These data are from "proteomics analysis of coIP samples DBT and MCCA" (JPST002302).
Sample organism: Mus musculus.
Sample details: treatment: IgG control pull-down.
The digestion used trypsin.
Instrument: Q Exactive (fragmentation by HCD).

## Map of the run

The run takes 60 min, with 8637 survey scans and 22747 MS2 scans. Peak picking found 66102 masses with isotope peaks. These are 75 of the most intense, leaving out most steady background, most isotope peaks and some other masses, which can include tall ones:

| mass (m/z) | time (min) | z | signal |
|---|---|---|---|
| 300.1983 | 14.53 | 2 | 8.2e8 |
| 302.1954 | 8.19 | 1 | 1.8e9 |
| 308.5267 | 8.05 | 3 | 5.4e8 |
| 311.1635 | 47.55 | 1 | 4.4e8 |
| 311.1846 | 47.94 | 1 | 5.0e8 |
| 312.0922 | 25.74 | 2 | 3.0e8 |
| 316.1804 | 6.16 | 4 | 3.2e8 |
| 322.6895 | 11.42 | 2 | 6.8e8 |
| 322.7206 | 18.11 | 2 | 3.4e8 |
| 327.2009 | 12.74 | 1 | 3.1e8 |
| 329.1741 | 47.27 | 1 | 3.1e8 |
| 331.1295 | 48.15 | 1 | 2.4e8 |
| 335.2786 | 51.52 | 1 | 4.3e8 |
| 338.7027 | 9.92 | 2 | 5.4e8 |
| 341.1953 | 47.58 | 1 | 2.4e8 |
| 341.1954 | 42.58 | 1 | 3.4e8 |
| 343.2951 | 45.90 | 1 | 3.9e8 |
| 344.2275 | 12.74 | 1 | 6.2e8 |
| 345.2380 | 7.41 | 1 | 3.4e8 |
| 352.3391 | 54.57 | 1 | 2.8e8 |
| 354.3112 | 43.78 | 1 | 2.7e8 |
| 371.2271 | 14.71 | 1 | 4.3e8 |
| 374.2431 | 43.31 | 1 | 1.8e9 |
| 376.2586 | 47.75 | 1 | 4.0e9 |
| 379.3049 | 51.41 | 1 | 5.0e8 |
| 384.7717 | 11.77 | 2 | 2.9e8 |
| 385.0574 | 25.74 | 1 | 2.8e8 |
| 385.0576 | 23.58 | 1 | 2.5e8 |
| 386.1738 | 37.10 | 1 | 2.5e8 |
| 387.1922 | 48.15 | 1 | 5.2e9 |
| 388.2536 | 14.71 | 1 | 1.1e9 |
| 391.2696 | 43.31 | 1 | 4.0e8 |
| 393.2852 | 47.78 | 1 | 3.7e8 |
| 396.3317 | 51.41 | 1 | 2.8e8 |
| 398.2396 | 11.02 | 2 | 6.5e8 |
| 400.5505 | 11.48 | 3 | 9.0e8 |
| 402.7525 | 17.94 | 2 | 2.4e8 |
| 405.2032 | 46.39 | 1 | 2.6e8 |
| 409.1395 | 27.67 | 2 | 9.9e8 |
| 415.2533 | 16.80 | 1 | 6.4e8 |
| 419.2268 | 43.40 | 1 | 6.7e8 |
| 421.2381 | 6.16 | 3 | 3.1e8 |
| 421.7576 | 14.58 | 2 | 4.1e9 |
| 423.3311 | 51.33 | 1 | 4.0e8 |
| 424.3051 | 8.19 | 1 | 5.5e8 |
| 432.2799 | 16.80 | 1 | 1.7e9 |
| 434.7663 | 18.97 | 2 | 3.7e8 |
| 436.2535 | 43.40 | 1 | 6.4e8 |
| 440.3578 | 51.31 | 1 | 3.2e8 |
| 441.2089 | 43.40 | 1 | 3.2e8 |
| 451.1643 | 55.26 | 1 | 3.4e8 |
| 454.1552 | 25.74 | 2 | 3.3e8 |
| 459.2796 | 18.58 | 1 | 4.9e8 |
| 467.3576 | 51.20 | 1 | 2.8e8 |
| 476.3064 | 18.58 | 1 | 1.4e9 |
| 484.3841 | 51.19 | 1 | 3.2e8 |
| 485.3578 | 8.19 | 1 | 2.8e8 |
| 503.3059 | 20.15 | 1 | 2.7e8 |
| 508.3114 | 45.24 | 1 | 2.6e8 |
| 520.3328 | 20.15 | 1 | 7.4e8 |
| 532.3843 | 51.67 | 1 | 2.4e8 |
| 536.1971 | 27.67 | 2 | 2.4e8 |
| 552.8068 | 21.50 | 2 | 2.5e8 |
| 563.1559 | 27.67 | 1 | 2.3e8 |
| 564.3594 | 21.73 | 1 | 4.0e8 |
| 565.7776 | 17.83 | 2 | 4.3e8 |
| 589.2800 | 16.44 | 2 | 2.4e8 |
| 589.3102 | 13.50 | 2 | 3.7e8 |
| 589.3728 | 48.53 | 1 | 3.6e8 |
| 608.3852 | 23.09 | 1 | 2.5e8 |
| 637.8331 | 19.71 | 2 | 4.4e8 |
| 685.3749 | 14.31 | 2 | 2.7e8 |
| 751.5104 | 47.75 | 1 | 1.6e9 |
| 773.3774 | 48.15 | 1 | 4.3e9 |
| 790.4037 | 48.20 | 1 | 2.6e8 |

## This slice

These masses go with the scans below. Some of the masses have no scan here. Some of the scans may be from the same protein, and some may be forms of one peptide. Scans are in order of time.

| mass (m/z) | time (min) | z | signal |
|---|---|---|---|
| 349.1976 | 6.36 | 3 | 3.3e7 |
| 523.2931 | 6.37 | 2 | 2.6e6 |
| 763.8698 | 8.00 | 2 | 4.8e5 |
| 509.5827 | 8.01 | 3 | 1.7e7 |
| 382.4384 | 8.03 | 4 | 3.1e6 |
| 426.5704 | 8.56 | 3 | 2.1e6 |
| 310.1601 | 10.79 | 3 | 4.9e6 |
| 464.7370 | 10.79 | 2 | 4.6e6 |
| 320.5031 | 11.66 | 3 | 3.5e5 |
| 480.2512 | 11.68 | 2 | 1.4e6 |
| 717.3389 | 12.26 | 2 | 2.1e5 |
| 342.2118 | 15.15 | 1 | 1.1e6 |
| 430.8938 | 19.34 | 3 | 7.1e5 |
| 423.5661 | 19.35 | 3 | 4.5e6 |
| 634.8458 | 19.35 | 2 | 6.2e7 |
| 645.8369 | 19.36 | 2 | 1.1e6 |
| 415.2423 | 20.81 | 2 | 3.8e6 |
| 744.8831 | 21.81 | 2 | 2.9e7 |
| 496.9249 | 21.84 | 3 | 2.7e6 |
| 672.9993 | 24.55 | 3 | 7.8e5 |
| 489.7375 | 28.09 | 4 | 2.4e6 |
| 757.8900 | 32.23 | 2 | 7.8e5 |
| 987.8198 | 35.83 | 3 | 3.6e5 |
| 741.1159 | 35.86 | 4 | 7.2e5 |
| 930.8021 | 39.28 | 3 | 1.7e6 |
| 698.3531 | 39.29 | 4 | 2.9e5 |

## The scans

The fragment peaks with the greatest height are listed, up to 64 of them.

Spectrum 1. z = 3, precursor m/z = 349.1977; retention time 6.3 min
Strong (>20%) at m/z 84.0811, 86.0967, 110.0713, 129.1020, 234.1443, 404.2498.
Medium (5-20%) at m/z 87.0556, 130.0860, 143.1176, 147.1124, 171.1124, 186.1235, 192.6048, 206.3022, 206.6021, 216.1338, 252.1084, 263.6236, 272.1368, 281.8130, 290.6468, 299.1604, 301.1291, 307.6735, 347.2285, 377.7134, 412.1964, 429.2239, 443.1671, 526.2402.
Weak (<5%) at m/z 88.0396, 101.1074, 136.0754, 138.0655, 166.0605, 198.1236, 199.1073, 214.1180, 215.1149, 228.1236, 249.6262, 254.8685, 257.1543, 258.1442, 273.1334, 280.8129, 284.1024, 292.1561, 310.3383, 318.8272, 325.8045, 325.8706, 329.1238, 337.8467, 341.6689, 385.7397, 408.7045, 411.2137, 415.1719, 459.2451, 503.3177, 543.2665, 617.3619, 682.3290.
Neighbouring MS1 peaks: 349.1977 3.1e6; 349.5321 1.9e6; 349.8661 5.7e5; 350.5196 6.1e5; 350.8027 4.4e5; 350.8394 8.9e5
Peptide candidates:
1) KYHNVGLSK - 99%
Ion assignments:
immonium K-NH3: 84.0811
immonium L/I: 86.0967
immonium N: 87.0556
a1: 101.1074
immonium H: 110.0713
y1-H2O: 129.1020
y1-NH3: 130.0860
immonium Y: 136.0754
internal GL-CO: 143.1176
y1: 147.1124
internal GL: 171.1124
internal NV-CO: 186.1235
b3-NH3++: 206.6021
internal NV: 214.1180
b3++: 215.1149
y2-H2O: 216.1338
y2: 234.1443
internal HN: 252.1084
internal GLS: 258.1442
b4-NH3++: 263.6236
b4++: 272.1368
internal YH-CO: 273.1334
internal YH: 301.1291
b6-NH3++: 341.6689
y3: 347.2285
y7++: 377.7134
y4: 404.2498
b3-H2O: 411.2137
b3-NH3: 412.1964
internal YHN: 415.1719
b3: 429.2239
y8++: 459.2451
y5: 503.3177
b4-NH3: 526.2402
b4: 543.2665
y6: 617.3619
b6-NH3: 682.3290

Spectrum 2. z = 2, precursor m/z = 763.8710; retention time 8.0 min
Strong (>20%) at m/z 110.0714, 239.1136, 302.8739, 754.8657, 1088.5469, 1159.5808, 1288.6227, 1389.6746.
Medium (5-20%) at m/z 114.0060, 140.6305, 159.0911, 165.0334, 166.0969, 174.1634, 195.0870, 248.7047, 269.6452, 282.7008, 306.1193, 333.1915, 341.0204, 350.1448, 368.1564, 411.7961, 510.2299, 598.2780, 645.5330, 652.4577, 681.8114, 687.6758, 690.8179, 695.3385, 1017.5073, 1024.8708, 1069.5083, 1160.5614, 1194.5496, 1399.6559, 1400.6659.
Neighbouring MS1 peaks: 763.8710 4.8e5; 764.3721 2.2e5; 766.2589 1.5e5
Peptide candidates:
1) HTEAAAAQREEWK - 99%
Ion assignments:
immonium H: 110.0714
immonium W: 159.0911
b2: 239.1136
y2: 333.1915
b3-H2O: 350.1448
b3: 368.1564
b5: 510.2299
b12-H2O++: 681.8114
b12++: 690.8179
y12++: 695.3385
parent-H2O++: 754.8657
y8: 1017.5073
y9: 1088.5469
y10: 1159.5808
b11: 1194.5496
y11: 1288.6227
y12: 1389.6746

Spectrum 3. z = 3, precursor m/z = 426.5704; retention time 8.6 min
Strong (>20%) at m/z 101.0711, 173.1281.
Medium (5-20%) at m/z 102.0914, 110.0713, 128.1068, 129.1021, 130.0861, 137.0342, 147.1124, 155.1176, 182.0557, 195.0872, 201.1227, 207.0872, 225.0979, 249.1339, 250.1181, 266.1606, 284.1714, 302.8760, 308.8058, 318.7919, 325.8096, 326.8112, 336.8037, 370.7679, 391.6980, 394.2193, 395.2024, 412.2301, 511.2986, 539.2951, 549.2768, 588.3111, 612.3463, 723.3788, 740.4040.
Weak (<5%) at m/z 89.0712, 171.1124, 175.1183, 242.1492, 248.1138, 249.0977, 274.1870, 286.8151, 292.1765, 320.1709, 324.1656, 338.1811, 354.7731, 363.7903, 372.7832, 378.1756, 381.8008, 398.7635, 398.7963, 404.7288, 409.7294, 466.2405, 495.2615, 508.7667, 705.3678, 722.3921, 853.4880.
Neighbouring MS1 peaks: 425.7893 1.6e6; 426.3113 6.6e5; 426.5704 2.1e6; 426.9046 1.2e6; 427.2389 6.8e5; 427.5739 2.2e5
Peptide candidates:
1) TVAH(+15.99)IQTVQHK - 75%
Ion assignments:
immonium Q: 101.0711
immonium H: 110.0713
y1-H2O: 129.1021
y1-NH3: 130.0861
y1: 147.1124
internal VA: 171.1124
a2: 173.1281
b2: 201.1227
internal AH(+15.99): 225.0979
internal IQ: 242.1492
y2-H2O: 266.1606
y2: 284.1714
internal VAH(+15.99): 324.1656
internal AH(+15.99)I: 338.1811
y3-H2O: 394.2193
y3-NH3: 395.2024
y3: 412.2301
internal AH(+15.99)IQ: 466.2405
y8-NH3++: 495.2615
y4: 511.2986
y9++: 539.2951
y5: 612.3463
y6-H2O: 722.3921
y6-NH3: 723.3788
y6: 740.4040
y7: 853.4880

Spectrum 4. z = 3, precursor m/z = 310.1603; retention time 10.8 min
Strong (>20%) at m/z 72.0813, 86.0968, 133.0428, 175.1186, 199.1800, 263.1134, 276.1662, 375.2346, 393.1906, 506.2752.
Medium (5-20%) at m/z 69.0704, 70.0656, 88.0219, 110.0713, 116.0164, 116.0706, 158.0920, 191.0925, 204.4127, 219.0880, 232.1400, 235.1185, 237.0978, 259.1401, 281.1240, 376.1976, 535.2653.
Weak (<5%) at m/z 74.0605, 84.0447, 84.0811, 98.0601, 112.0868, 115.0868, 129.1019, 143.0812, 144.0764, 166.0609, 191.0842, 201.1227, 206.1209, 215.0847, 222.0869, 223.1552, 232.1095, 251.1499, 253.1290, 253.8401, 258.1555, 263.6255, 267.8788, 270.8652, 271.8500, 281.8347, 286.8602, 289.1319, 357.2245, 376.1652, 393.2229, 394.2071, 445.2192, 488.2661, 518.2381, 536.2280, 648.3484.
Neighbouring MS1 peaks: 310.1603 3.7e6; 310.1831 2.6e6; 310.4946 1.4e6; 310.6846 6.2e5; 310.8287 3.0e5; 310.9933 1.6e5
Peptide candidates:
1) (+42.01)-THIC(+57.02)VTR - 90%
Ion assignments:
immonium V: 72.0813
immonium T: 74.0605
immonium L/I: 86.0968
immonium H: 110.0713
immonium R-NH3: 112.0868
a1: 116.0706
immonium C(cam): 133.0428
y1-NH3: 158.0920
y1: 175.1186
internal VT: 201.1227
internal HI-CO: 223.1552
internal HI: 251.1499
a2: 253.1290
y2-H2O: 258.1555
y2-NH3: 259.1401
b2-H2O: 263.1134
y2: 276.1662
b2: 281.1240
y3-H2O: 357.2245
y3: 375.2346
b3-H2O: 376.1976
b3: 394.2071
y4-NH3: 518.2381
y4: 535.2653
b4-H2O: 536.2280
y5: 648.3484

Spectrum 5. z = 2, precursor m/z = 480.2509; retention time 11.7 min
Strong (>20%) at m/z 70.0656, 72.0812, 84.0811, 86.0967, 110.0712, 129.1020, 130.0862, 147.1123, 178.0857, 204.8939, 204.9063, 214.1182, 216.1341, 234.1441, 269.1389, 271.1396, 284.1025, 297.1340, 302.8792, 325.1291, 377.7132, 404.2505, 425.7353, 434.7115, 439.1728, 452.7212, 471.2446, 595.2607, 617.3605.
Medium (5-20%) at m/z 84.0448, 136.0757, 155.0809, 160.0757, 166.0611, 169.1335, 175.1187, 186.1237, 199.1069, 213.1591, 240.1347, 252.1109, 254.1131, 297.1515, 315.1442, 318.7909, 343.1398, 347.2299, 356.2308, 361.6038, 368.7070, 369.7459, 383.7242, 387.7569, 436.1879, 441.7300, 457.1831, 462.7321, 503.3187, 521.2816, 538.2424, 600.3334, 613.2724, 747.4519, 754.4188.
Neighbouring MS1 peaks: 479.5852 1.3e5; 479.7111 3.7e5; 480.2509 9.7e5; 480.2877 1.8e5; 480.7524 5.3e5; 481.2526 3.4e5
Relative to scan 1, the neutral mass is about 86.08 Da lighter. Shared peaks include that scan's y1, y2, y3, y4, y5, y6 and y7++. Shifted by that mass: scan 1's b3 to 343.1398 (b2 here), b4 to 457.1831 (b3 here).
Peptide candidates:
1) (+42.01)-YHNVGLSK - 90%
Ion assignments:
immonium V: 72.0812
immonium K-NH3: 84.0811
immonium L/I: 86.0967
immonium H: 110.0712
y1-H2O: 129.1020
y1-NH3: 130.0862
immonium Y: 136.0757
y1: 147.1123
a1: 178.0857
internal NV-CO: 186.1237
internal NV: 214.1182
y2-H2O: 216.1341
y2: 234.1441
internal HN: 252.1109
internal NVG: 271.1396
a2: 315.1442
b2-H2O: 325.1291
b2: 343.1398
y3: 347.2299
y7-H2O++: 368.7070
y7++: 377.7132
y4: 404.2505
b3-H2O: 439.1728
b3: 457.1831
parent-H2O++: 471.2446
y5: 503.3187
b4-H2O: 538.2424
b5-H2O: 595.2607
y6-NH3: 600.3334
b5: 613.2724
y6: 617.3605
y7: 754.4188

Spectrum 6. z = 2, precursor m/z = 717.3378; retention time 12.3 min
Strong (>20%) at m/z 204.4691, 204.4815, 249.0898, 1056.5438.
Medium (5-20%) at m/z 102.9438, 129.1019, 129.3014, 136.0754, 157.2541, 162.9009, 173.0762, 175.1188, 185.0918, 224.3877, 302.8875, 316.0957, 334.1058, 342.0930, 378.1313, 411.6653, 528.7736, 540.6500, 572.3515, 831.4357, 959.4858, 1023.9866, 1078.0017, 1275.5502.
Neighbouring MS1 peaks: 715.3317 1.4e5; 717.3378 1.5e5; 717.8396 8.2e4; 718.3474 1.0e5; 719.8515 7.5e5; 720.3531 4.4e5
Peptide candidates:
1) M(+15.99)TEPGAGSDLQGVR - 90%
Ion assignments:
y1: 175.1188
b2-CH4SO: 185.0918
b2: 249.0898
b3: 378.1313
y11++: 528.7736
y5: 572.3515
y8: 831.4357
y10: 959.4858
y11: 1056.5438

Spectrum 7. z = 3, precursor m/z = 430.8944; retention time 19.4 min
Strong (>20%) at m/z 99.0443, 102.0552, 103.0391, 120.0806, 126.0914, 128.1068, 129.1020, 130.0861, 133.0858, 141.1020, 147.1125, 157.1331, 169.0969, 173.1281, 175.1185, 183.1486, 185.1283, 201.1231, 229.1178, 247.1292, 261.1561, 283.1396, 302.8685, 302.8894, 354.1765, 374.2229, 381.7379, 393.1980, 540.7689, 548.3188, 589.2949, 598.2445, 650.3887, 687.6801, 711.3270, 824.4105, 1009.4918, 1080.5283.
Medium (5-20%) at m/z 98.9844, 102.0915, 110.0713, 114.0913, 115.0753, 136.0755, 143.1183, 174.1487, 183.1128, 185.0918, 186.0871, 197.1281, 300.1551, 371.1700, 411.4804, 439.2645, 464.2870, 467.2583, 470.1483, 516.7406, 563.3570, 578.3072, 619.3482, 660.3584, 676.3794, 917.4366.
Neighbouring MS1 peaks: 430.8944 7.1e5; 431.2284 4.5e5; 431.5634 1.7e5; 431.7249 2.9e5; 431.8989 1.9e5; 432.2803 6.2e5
Peptide candidates:
1) LPANALLGEENK, carrying a sodium ion in place of a proton (+21.982 Da) at an undetermined site - 90%
Ion assignments:
immonium E: 102.0552
y1-H2O: 129.1020
y1-NH3: 130.0861
y1: 147.1125
a2: 183.1486
y2: 261.1561
internal PAN: 283.1396
internal PANA: 354.1765
y11+++: 393.1980
a5: 439.2645
b5: 467.2583
y10++: 540.7689
y11++: 589.2949
y5: 598.2445
y6: 711.3270
y7: 824.4105
y9: 1009.4918
y10: 1080.5283

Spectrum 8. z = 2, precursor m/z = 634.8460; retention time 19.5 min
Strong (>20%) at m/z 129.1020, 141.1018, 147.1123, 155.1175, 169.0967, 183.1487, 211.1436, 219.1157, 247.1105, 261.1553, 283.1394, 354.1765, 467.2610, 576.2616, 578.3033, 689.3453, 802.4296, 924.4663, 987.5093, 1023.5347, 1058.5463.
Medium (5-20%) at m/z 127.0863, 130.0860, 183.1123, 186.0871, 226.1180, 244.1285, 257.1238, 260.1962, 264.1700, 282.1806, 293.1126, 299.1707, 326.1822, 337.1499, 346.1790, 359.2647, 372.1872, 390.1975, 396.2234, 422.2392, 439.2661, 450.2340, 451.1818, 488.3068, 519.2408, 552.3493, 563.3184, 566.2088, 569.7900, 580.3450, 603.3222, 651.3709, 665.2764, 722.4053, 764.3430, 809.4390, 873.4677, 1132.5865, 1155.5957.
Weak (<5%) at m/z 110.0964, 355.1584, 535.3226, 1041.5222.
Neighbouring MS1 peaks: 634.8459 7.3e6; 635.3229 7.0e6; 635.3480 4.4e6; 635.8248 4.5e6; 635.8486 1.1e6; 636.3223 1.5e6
Compared with scan 7, this peptide measures about 21.98 Da lighter. Shared peaks include that scan's b5, y1 and y2. Shifted by that mass: that scan's y5 to 576.2616, y6 to 689.3453, y7 to 802.4296, y9 to 987.5093, y10 to 1058.5463.
Peptide candidates:
1) LPANALLGEENK - 99%
Ion assignments:
y1-H2O: 129.1020
y1-NH3: 130.0860
internal PA-CO: 141.1018
y1: 147.1123
internal PA: 169.0967
a2: 183.1487
internal AN: 186.0871
b2: 211.1436
y2-NH3: 244.1285
internal ANA: 257.1238
y2: 261.1553
b3-H2O: 264.1700
b3: 282.1806
internal PAN: 283.1394
internal NAL: 299.1707
internal PANA: 354.1765
y3-H2O: 372.1872
y3: 390.1975
b4: 396.2234
a5: 439.2661
b5-NH3: 450.2340
b5: 467.2610
y4: 519.2408
a6: 552.3493
b6-NH3: 563.3184
y11-NH3++: 569.7900
y5: 576.2616
y11++: 578.3033
b6: 580.3450
y6: 689.3453
y7: 802.4296
y8: 873.4677
y9: 987.5093
y10-NH3: 1041.5222
y10: 1058.5463
y11: 1155.5957
Probable co-eluting peptide: M(+15.99)VVDSAYEVIK (2+), giving b2 247.1105, y2 260.1962, b3 346.1790, y3 359.2647, y4 488.3068, y5 651.3709, y6 722.4053, y7 809.4390, y8 924.4663, y9 1023.5347

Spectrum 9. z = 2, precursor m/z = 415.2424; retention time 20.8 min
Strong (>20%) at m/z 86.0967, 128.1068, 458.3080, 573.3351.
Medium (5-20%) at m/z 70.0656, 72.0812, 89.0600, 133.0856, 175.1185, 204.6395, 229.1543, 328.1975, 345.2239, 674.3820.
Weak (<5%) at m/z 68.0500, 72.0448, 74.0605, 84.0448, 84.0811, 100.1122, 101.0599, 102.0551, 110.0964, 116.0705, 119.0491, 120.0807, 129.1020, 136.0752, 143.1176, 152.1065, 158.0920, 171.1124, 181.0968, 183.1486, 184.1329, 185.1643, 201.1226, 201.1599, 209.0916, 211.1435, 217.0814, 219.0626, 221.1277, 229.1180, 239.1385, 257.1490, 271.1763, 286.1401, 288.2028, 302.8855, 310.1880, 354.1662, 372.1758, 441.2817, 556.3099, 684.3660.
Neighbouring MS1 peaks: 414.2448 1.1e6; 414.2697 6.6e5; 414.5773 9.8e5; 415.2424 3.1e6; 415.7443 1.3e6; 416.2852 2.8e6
Peptide candidates:
1) (+42.01)-LTDIGIR - 99%
Ion assignments:
immonium T: 74.0605
immonium L/I: 86.0967
a1: 128.1068
internal IG-CO: 143.1176
y1-NH3: 158.0920
internal IG: 171.1124
y1: 175.1185
internal DI-CO: 201.1226
internal TD: 217.0814
internal DI: 229.1180
a2: 229.1543
b2-H2O: 239.1385
b2: 257.1490
y2-NH3: 271.1763
internal DIG: 286.1401
y2: 288.2028
y3-NH3: 328.1975
y3: 345.2239
b3-H2O: 354.1662
b3: 372.1758
y4-NH3: 441.2817
y4: 458.3080
y5-NH3: 556.3099
y5: 573.3351
y6: 674.3820

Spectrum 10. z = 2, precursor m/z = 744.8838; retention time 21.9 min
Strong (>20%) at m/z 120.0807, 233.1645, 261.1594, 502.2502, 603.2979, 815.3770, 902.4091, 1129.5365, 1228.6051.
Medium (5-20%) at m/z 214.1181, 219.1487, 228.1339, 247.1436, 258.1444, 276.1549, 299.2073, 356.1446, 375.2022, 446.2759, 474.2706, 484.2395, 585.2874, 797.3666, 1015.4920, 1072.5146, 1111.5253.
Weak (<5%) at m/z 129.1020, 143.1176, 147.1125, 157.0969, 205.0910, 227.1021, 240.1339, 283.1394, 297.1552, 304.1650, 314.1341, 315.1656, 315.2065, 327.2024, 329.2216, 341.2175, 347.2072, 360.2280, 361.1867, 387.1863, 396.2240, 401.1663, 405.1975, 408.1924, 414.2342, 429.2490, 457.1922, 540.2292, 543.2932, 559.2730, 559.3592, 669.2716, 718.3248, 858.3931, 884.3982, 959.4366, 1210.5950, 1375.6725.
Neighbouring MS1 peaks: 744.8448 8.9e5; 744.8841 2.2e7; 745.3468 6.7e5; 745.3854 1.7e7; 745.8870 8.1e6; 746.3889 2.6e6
Peptide candidates:
1) IFVGGLSPDTPEEK - 99%
Ion assignments:
immonium F: 120.0807
y1-H2O: 129.1020
y1: 147.1125
internal VG: 157.0969
internal VGG: 214.1181
internal FV-CO: 219.1487
internal PE: 227.1021
internal GGL: 228.1339
a2: 233.1645
internal FV: 247.1436
y2-H2O: 258.1444
b2: 261.1594
y2: 276.1549
internal FVG: 304.1650
internal PDT: 314.1341
internal GGLS: 315.1656
internal VGGL: 327.2024
internal PEE: 356.1446
b3: 360.2280
internal FVGG: 361.1867
y3-H2O: 387.1863
internal SPDT: 401.1663
y3: 405.1975
y7++: 408.1924
a5: 446.2759
internal TPEE: 457.1922
b5: 474.2706
y4-H2O: 484.2395
y4: 502.2502
internal PDTPE: 540.2292
y5-H2O: 585.2874
y5: 603.2979
internal PDTPEE: 669.2716
y6: 718.3248
y7-H2O: 797.3666
y7: 815.3770
y8-H2O: 884.3982
y8: 902.4091
y9: 1015.4920
y10: 1072.5146
y11-H2O: 1111.5253
y11: 1129.5365
y12-H2O: 1210.5950
y12: 1228.6051
y13: 1375.6725

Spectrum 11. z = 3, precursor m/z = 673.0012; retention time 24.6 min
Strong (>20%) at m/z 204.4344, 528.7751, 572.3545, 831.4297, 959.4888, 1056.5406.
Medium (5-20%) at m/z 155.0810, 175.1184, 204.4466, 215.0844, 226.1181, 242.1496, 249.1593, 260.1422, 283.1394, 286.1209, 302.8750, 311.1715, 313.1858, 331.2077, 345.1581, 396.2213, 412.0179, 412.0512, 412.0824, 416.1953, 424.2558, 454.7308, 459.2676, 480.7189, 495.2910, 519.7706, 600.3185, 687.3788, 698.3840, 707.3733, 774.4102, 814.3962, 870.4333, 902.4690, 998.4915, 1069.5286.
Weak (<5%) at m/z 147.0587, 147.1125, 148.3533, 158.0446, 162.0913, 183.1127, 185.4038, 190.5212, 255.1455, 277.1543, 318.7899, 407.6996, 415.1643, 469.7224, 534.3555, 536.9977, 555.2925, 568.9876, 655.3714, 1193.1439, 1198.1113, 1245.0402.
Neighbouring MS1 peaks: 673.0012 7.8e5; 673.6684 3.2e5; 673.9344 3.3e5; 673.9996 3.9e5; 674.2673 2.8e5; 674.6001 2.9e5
Against scan 6, the neutral mass is about 583.32 Da heavier. The peaks in common include that scan's y1, y5, y8, y10, y11 and y11++.
Peptide candidates:
1) C(+71.04)IGAIAMTEPGAGSDLQGVR - 70%
Ion assignments:
a1: 147.0587
internal PG: 155.0810
y1: 175.1184
internal PGA: 226.1181
internal LQ: 242.1496
a2: 260.1422
internal PGAG: 283.1394
internal GAIA: 313.1858
y3: 331.2077
b3: 345.1581
b4: 416.1953
y4: 459.2676
y11-H2O++: 519.7706
y11++: 528.7751
y5: 572.3545
b6: 600.3185
y6: 687.3788
y7: 774.4102
b8-H2O: 814.3962
y8: 831.4297
y9: 902.4690
y10: 959.4888
y11: 1056.5406

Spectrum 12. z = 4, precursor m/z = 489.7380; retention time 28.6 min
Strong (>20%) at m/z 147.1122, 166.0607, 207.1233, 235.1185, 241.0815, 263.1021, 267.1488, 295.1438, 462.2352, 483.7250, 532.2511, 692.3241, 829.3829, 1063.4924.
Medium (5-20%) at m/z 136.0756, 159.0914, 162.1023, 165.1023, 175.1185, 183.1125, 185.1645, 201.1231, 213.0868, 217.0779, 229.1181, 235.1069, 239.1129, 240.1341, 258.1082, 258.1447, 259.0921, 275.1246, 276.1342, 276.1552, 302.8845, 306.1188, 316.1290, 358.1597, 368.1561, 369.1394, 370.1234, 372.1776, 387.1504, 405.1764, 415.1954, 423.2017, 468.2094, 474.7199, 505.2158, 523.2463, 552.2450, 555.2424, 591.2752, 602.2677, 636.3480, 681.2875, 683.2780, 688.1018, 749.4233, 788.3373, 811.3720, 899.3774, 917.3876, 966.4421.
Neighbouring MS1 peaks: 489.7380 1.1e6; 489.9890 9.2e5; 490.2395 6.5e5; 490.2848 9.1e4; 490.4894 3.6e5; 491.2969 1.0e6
Peptide candidates:
1) FFQEEVIPHHTEWEK - 99%
Ion assignments:
y1: 147.1122
immonium W: 159.0914
internal EV-CO: 201.1231
internal PH-CO: 207.1233
internal EV: 229.1181
internal PH: 235.1185
internal HT: 239.1129
internal EE-H2O: 241.0815
internal QE: 258.1082
y2-H2O: 258.1447
internal EE: 259.0921
a2: 267.1488
internal HH: 275.1246
internal FQ: 276.1342
y2: 276.1552
b2: 295.1438
internal EW: 316.1290
internal EEV: 358.1597
internal HTE: 368.1561
internal QEE-H2O: 369.1394
internal PHH: 372.1776
internal QEE: 387.1504
internal FQE: 405.1764
y6++: 415.1954
b3: 423.2017
y3: 462.2352
y7-H2O++: 474.7199
y7++: 483.7250
internal HHTE: 505.2158
y8-H2O++: 523.2463
y8++: 532.2511
b4: 552.2450
y4: 591.2752
internal PHHTE: 602.2677
b5: 681.2875
y5: 692.3241
y6-H2O: 811.3720
y6: 829.3829
y7: 966.4421
y8: 1063.4924

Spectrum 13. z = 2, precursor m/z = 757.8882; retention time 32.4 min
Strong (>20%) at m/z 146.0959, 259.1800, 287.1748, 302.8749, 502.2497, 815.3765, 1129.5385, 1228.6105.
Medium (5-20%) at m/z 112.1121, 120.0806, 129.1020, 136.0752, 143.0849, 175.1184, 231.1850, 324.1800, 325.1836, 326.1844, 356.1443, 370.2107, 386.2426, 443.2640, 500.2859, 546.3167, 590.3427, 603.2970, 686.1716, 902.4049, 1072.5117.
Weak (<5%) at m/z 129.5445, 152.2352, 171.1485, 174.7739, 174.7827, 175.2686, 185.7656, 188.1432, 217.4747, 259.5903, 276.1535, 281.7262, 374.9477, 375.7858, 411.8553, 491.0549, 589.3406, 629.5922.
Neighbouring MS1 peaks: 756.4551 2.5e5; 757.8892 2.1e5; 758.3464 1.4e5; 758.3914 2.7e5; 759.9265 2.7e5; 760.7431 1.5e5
Relative to scan 10, this peptide measures about 26.01 Da heavier. The peaks in common include that scan's y2, y4, y5, y7, y8, y10, y11 and y12. Shifted by that mass: scan 10's b2 to 287.1748, b3 to 386.2426, b5 to 500.2859.
Peptide candidates:
1) (+26.02)-IFVGGLSPDTPEEK - 85%
Ion assignments:
a1: 112.1121
immonium F: 120.0806
y1-H2O: 129.1020
a2: 259.1800
y2: 276.1535
b2: 287.1748
internal PEE: 356.1443
b3: 386.2426
b4: 443.2640
b5: 500.2859
y4: 502.2497
y5: 603.2970
y7: 815.3765
y8: 902.4049
y10: 1072.5117
y11: 1129.5385
y12: 1228.6105

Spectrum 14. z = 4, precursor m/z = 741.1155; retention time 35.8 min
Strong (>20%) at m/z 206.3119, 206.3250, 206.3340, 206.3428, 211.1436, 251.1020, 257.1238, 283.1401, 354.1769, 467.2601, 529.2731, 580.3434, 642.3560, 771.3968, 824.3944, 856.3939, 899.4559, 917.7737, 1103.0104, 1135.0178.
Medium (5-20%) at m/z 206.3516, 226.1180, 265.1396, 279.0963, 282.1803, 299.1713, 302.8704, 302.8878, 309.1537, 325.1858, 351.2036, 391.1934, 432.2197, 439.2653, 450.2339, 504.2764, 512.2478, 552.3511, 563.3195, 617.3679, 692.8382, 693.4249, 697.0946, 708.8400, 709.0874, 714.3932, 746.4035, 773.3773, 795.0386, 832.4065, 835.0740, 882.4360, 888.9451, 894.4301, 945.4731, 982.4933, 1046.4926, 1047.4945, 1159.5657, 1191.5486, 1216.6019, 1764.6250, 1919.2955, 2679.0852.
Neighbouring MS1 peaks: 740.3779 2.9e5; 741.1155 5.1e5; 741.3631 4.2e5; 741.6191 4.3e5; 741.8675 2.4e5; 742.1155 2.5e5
Relative to scan 8, this peptide measures about 1692.76 Da heavier. Recurring here: scan 8's b2, b3, b5 and b6.
Peptide candidates:
1) LPANALLGEENKGFYYLM(+15.99)QELPQER and a sodium ion in place of a proton (+21.982 Da), position not fixed by the fragments - 90%
Ion assignments:
b2: 211.1436
internal PQ: 226.1180
internal ANA: 257.1238
y4++: 265.1396
b3: 282.1803
internal PAN: 283.1401
internal NAL: 299.1713
internal PANA: 354.1769
y3: 432.2197
a5: 439.2653
y7++: 450.2339
b5: 467.2601
y4-NH3: 512.2478
y4: 529.2731
a6: 552.3511
b6-NH3: 563.3195
b6: 580.3434
y5: 642.3560
b7: 693.4249
y6: 771.3968
y20+++: 832.4065
y7-NH3: 882.4360
y7: 899.4559
y23+++: 917.7737
y8-CH4SO: 982.4933
y8: 1046.4926
y8 M+1: 1047.4945
y18-CH4SO++: 1103.0104
y18++: 1135.0178
y9: 1159.5657
y19++: 1191.5486

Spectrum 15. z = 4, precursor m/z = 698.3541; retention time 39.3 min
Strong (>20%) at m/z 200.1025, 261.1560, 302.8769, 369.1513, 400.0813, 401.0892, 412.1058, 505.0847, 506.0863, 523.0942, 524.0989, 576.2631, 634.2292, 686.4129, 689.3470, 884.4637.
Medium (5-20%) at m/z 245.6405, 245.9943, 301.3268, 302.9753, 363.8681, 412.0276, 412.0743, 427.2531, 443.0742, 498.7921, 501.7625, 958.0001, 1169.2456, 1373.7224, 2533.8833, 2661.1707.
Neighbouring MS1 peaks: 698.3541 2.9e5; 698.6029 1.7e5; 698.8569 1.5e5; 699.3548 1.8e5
Relative to scan 8, this peptide measures about 1521.71 Da heavier. Recurring here: that scan's y2, y5 and y6.
Peptide candidates:
1) AQDTAELFFEDVRLPANALLGEENK - 90%
Ion assignments:
b2: 200.1025
y2: 261.1560
y5: 576.2631
y6: 689.3470
y16++: 884.4637
y17++: 958.0001

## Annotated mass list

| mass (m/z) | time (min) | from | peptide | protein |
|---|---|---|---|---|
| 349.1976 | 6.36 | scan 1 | KYHNVGLSK | Hnrnpd |
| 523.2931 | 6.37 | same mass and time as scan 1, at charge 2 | KYHNVGLSK | Hnrnpd |
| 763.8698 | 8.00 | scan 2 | HTEAAAAQREEWK | Hnrnpd |
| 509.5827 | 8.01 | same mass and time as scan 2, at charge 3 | HTEAAAAQREEWK | Hnrnpd |
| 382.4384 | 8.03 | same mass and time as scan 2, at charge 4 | HTEAAAAQREEWK | Hnrnpd |
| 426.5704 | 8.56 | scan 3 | TVAH(+15.99)IQTVQHK (uncertain) | Acadl, if the peptide is right |
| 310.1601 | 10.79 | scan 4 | (+42.01)-THIC(+57.02)VTR | Acadl |
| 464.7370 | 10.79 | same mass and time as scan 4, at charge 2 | (+42.01)-THIC(+57.02)VTR | Acadl |
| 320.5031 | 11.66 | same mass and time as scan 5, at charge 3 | (+42.01)-YHNVGLSK | Hnrnpd |
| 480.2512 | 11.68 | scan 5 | (+42.01)-YHNVGLSK | Hnrnpd |
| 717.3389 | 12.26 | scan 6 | M(+15.99)TEPGAGSDLQGVR | Acadl |
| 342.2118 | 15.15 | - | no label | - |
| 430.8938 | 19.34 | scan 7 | LPANALLGEENK, carrying a sodium ion in place of a proton (+21.982 Da) at an undetermined site | Acadl |
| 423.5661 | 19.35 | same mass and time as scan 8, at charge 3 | LPANALLGEENK | Acadl |
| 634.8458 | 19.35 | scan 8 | LPANALLGEENK | Acadl |
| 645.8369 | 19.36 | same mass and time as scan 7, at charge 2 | LPANALLGEENK plus a sodium ion in place of a proton (+21.982 Da), site not determined | Acadl |
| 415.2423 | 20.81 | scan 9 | (+42.01)-LTDIGIR | a variant or close relative of Acadl |
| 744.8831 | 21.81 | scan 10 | IFVGGLSPDTPEEK | Hnrnpd |
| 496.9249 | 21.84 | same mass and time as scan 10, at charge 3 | IFVGGLSPDTPEEK | Hnrnpd |
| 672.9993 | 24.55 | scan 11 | C(+71.04)IGAIAMTEPGAGSDLQGVR (uncertain) | Acadl, if the peptide is right |
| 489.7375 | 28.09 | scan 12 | FFQEEVIPHHTEWEK | Acadl |
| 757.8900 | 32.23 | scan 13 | (+26.02)-IFVGGLSPDTPEEK | Hnrnpd |
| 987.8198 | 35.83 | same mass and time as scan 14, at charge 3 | LPANALLGEENKGFYYLM(+15.99)QELPQER plus a sodium ion in place of a proton (+21.982 Da), site not determined | Acadl |
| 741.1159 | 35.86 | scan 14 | LPANALLGEENKGFYYLM(+15.99)QELPQER, carrying a sodium ion in place of a proton (+21.982 Da) at an undetermined site | Acadl |
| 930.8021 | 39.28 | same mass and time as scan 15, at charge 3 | AQDTAELFFEDVRLPANALLGEENK | Acadl |
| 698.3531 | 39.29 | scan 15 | AQDTAELFFEDVRLPANALLGEENK | Acadl |

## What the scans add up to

- Scans 1, 2, 5, 10 and 13: 4 peptides of Heterogeneous nuclear ribonucleoprotein D0 (Hnrnpd, Q60668). These scans cover residues 86-98, 184-197 and 243-251 of its 355 residues.
- Scans 4, 6, 7, 8, 9, 12, 14 and 15: 7 peptides of Long-chain specific acyl-CoA dehydrogenase, mitochondrial (Acadl, P51174) or of its close relatives. Scans 3 and 11 may belong here too.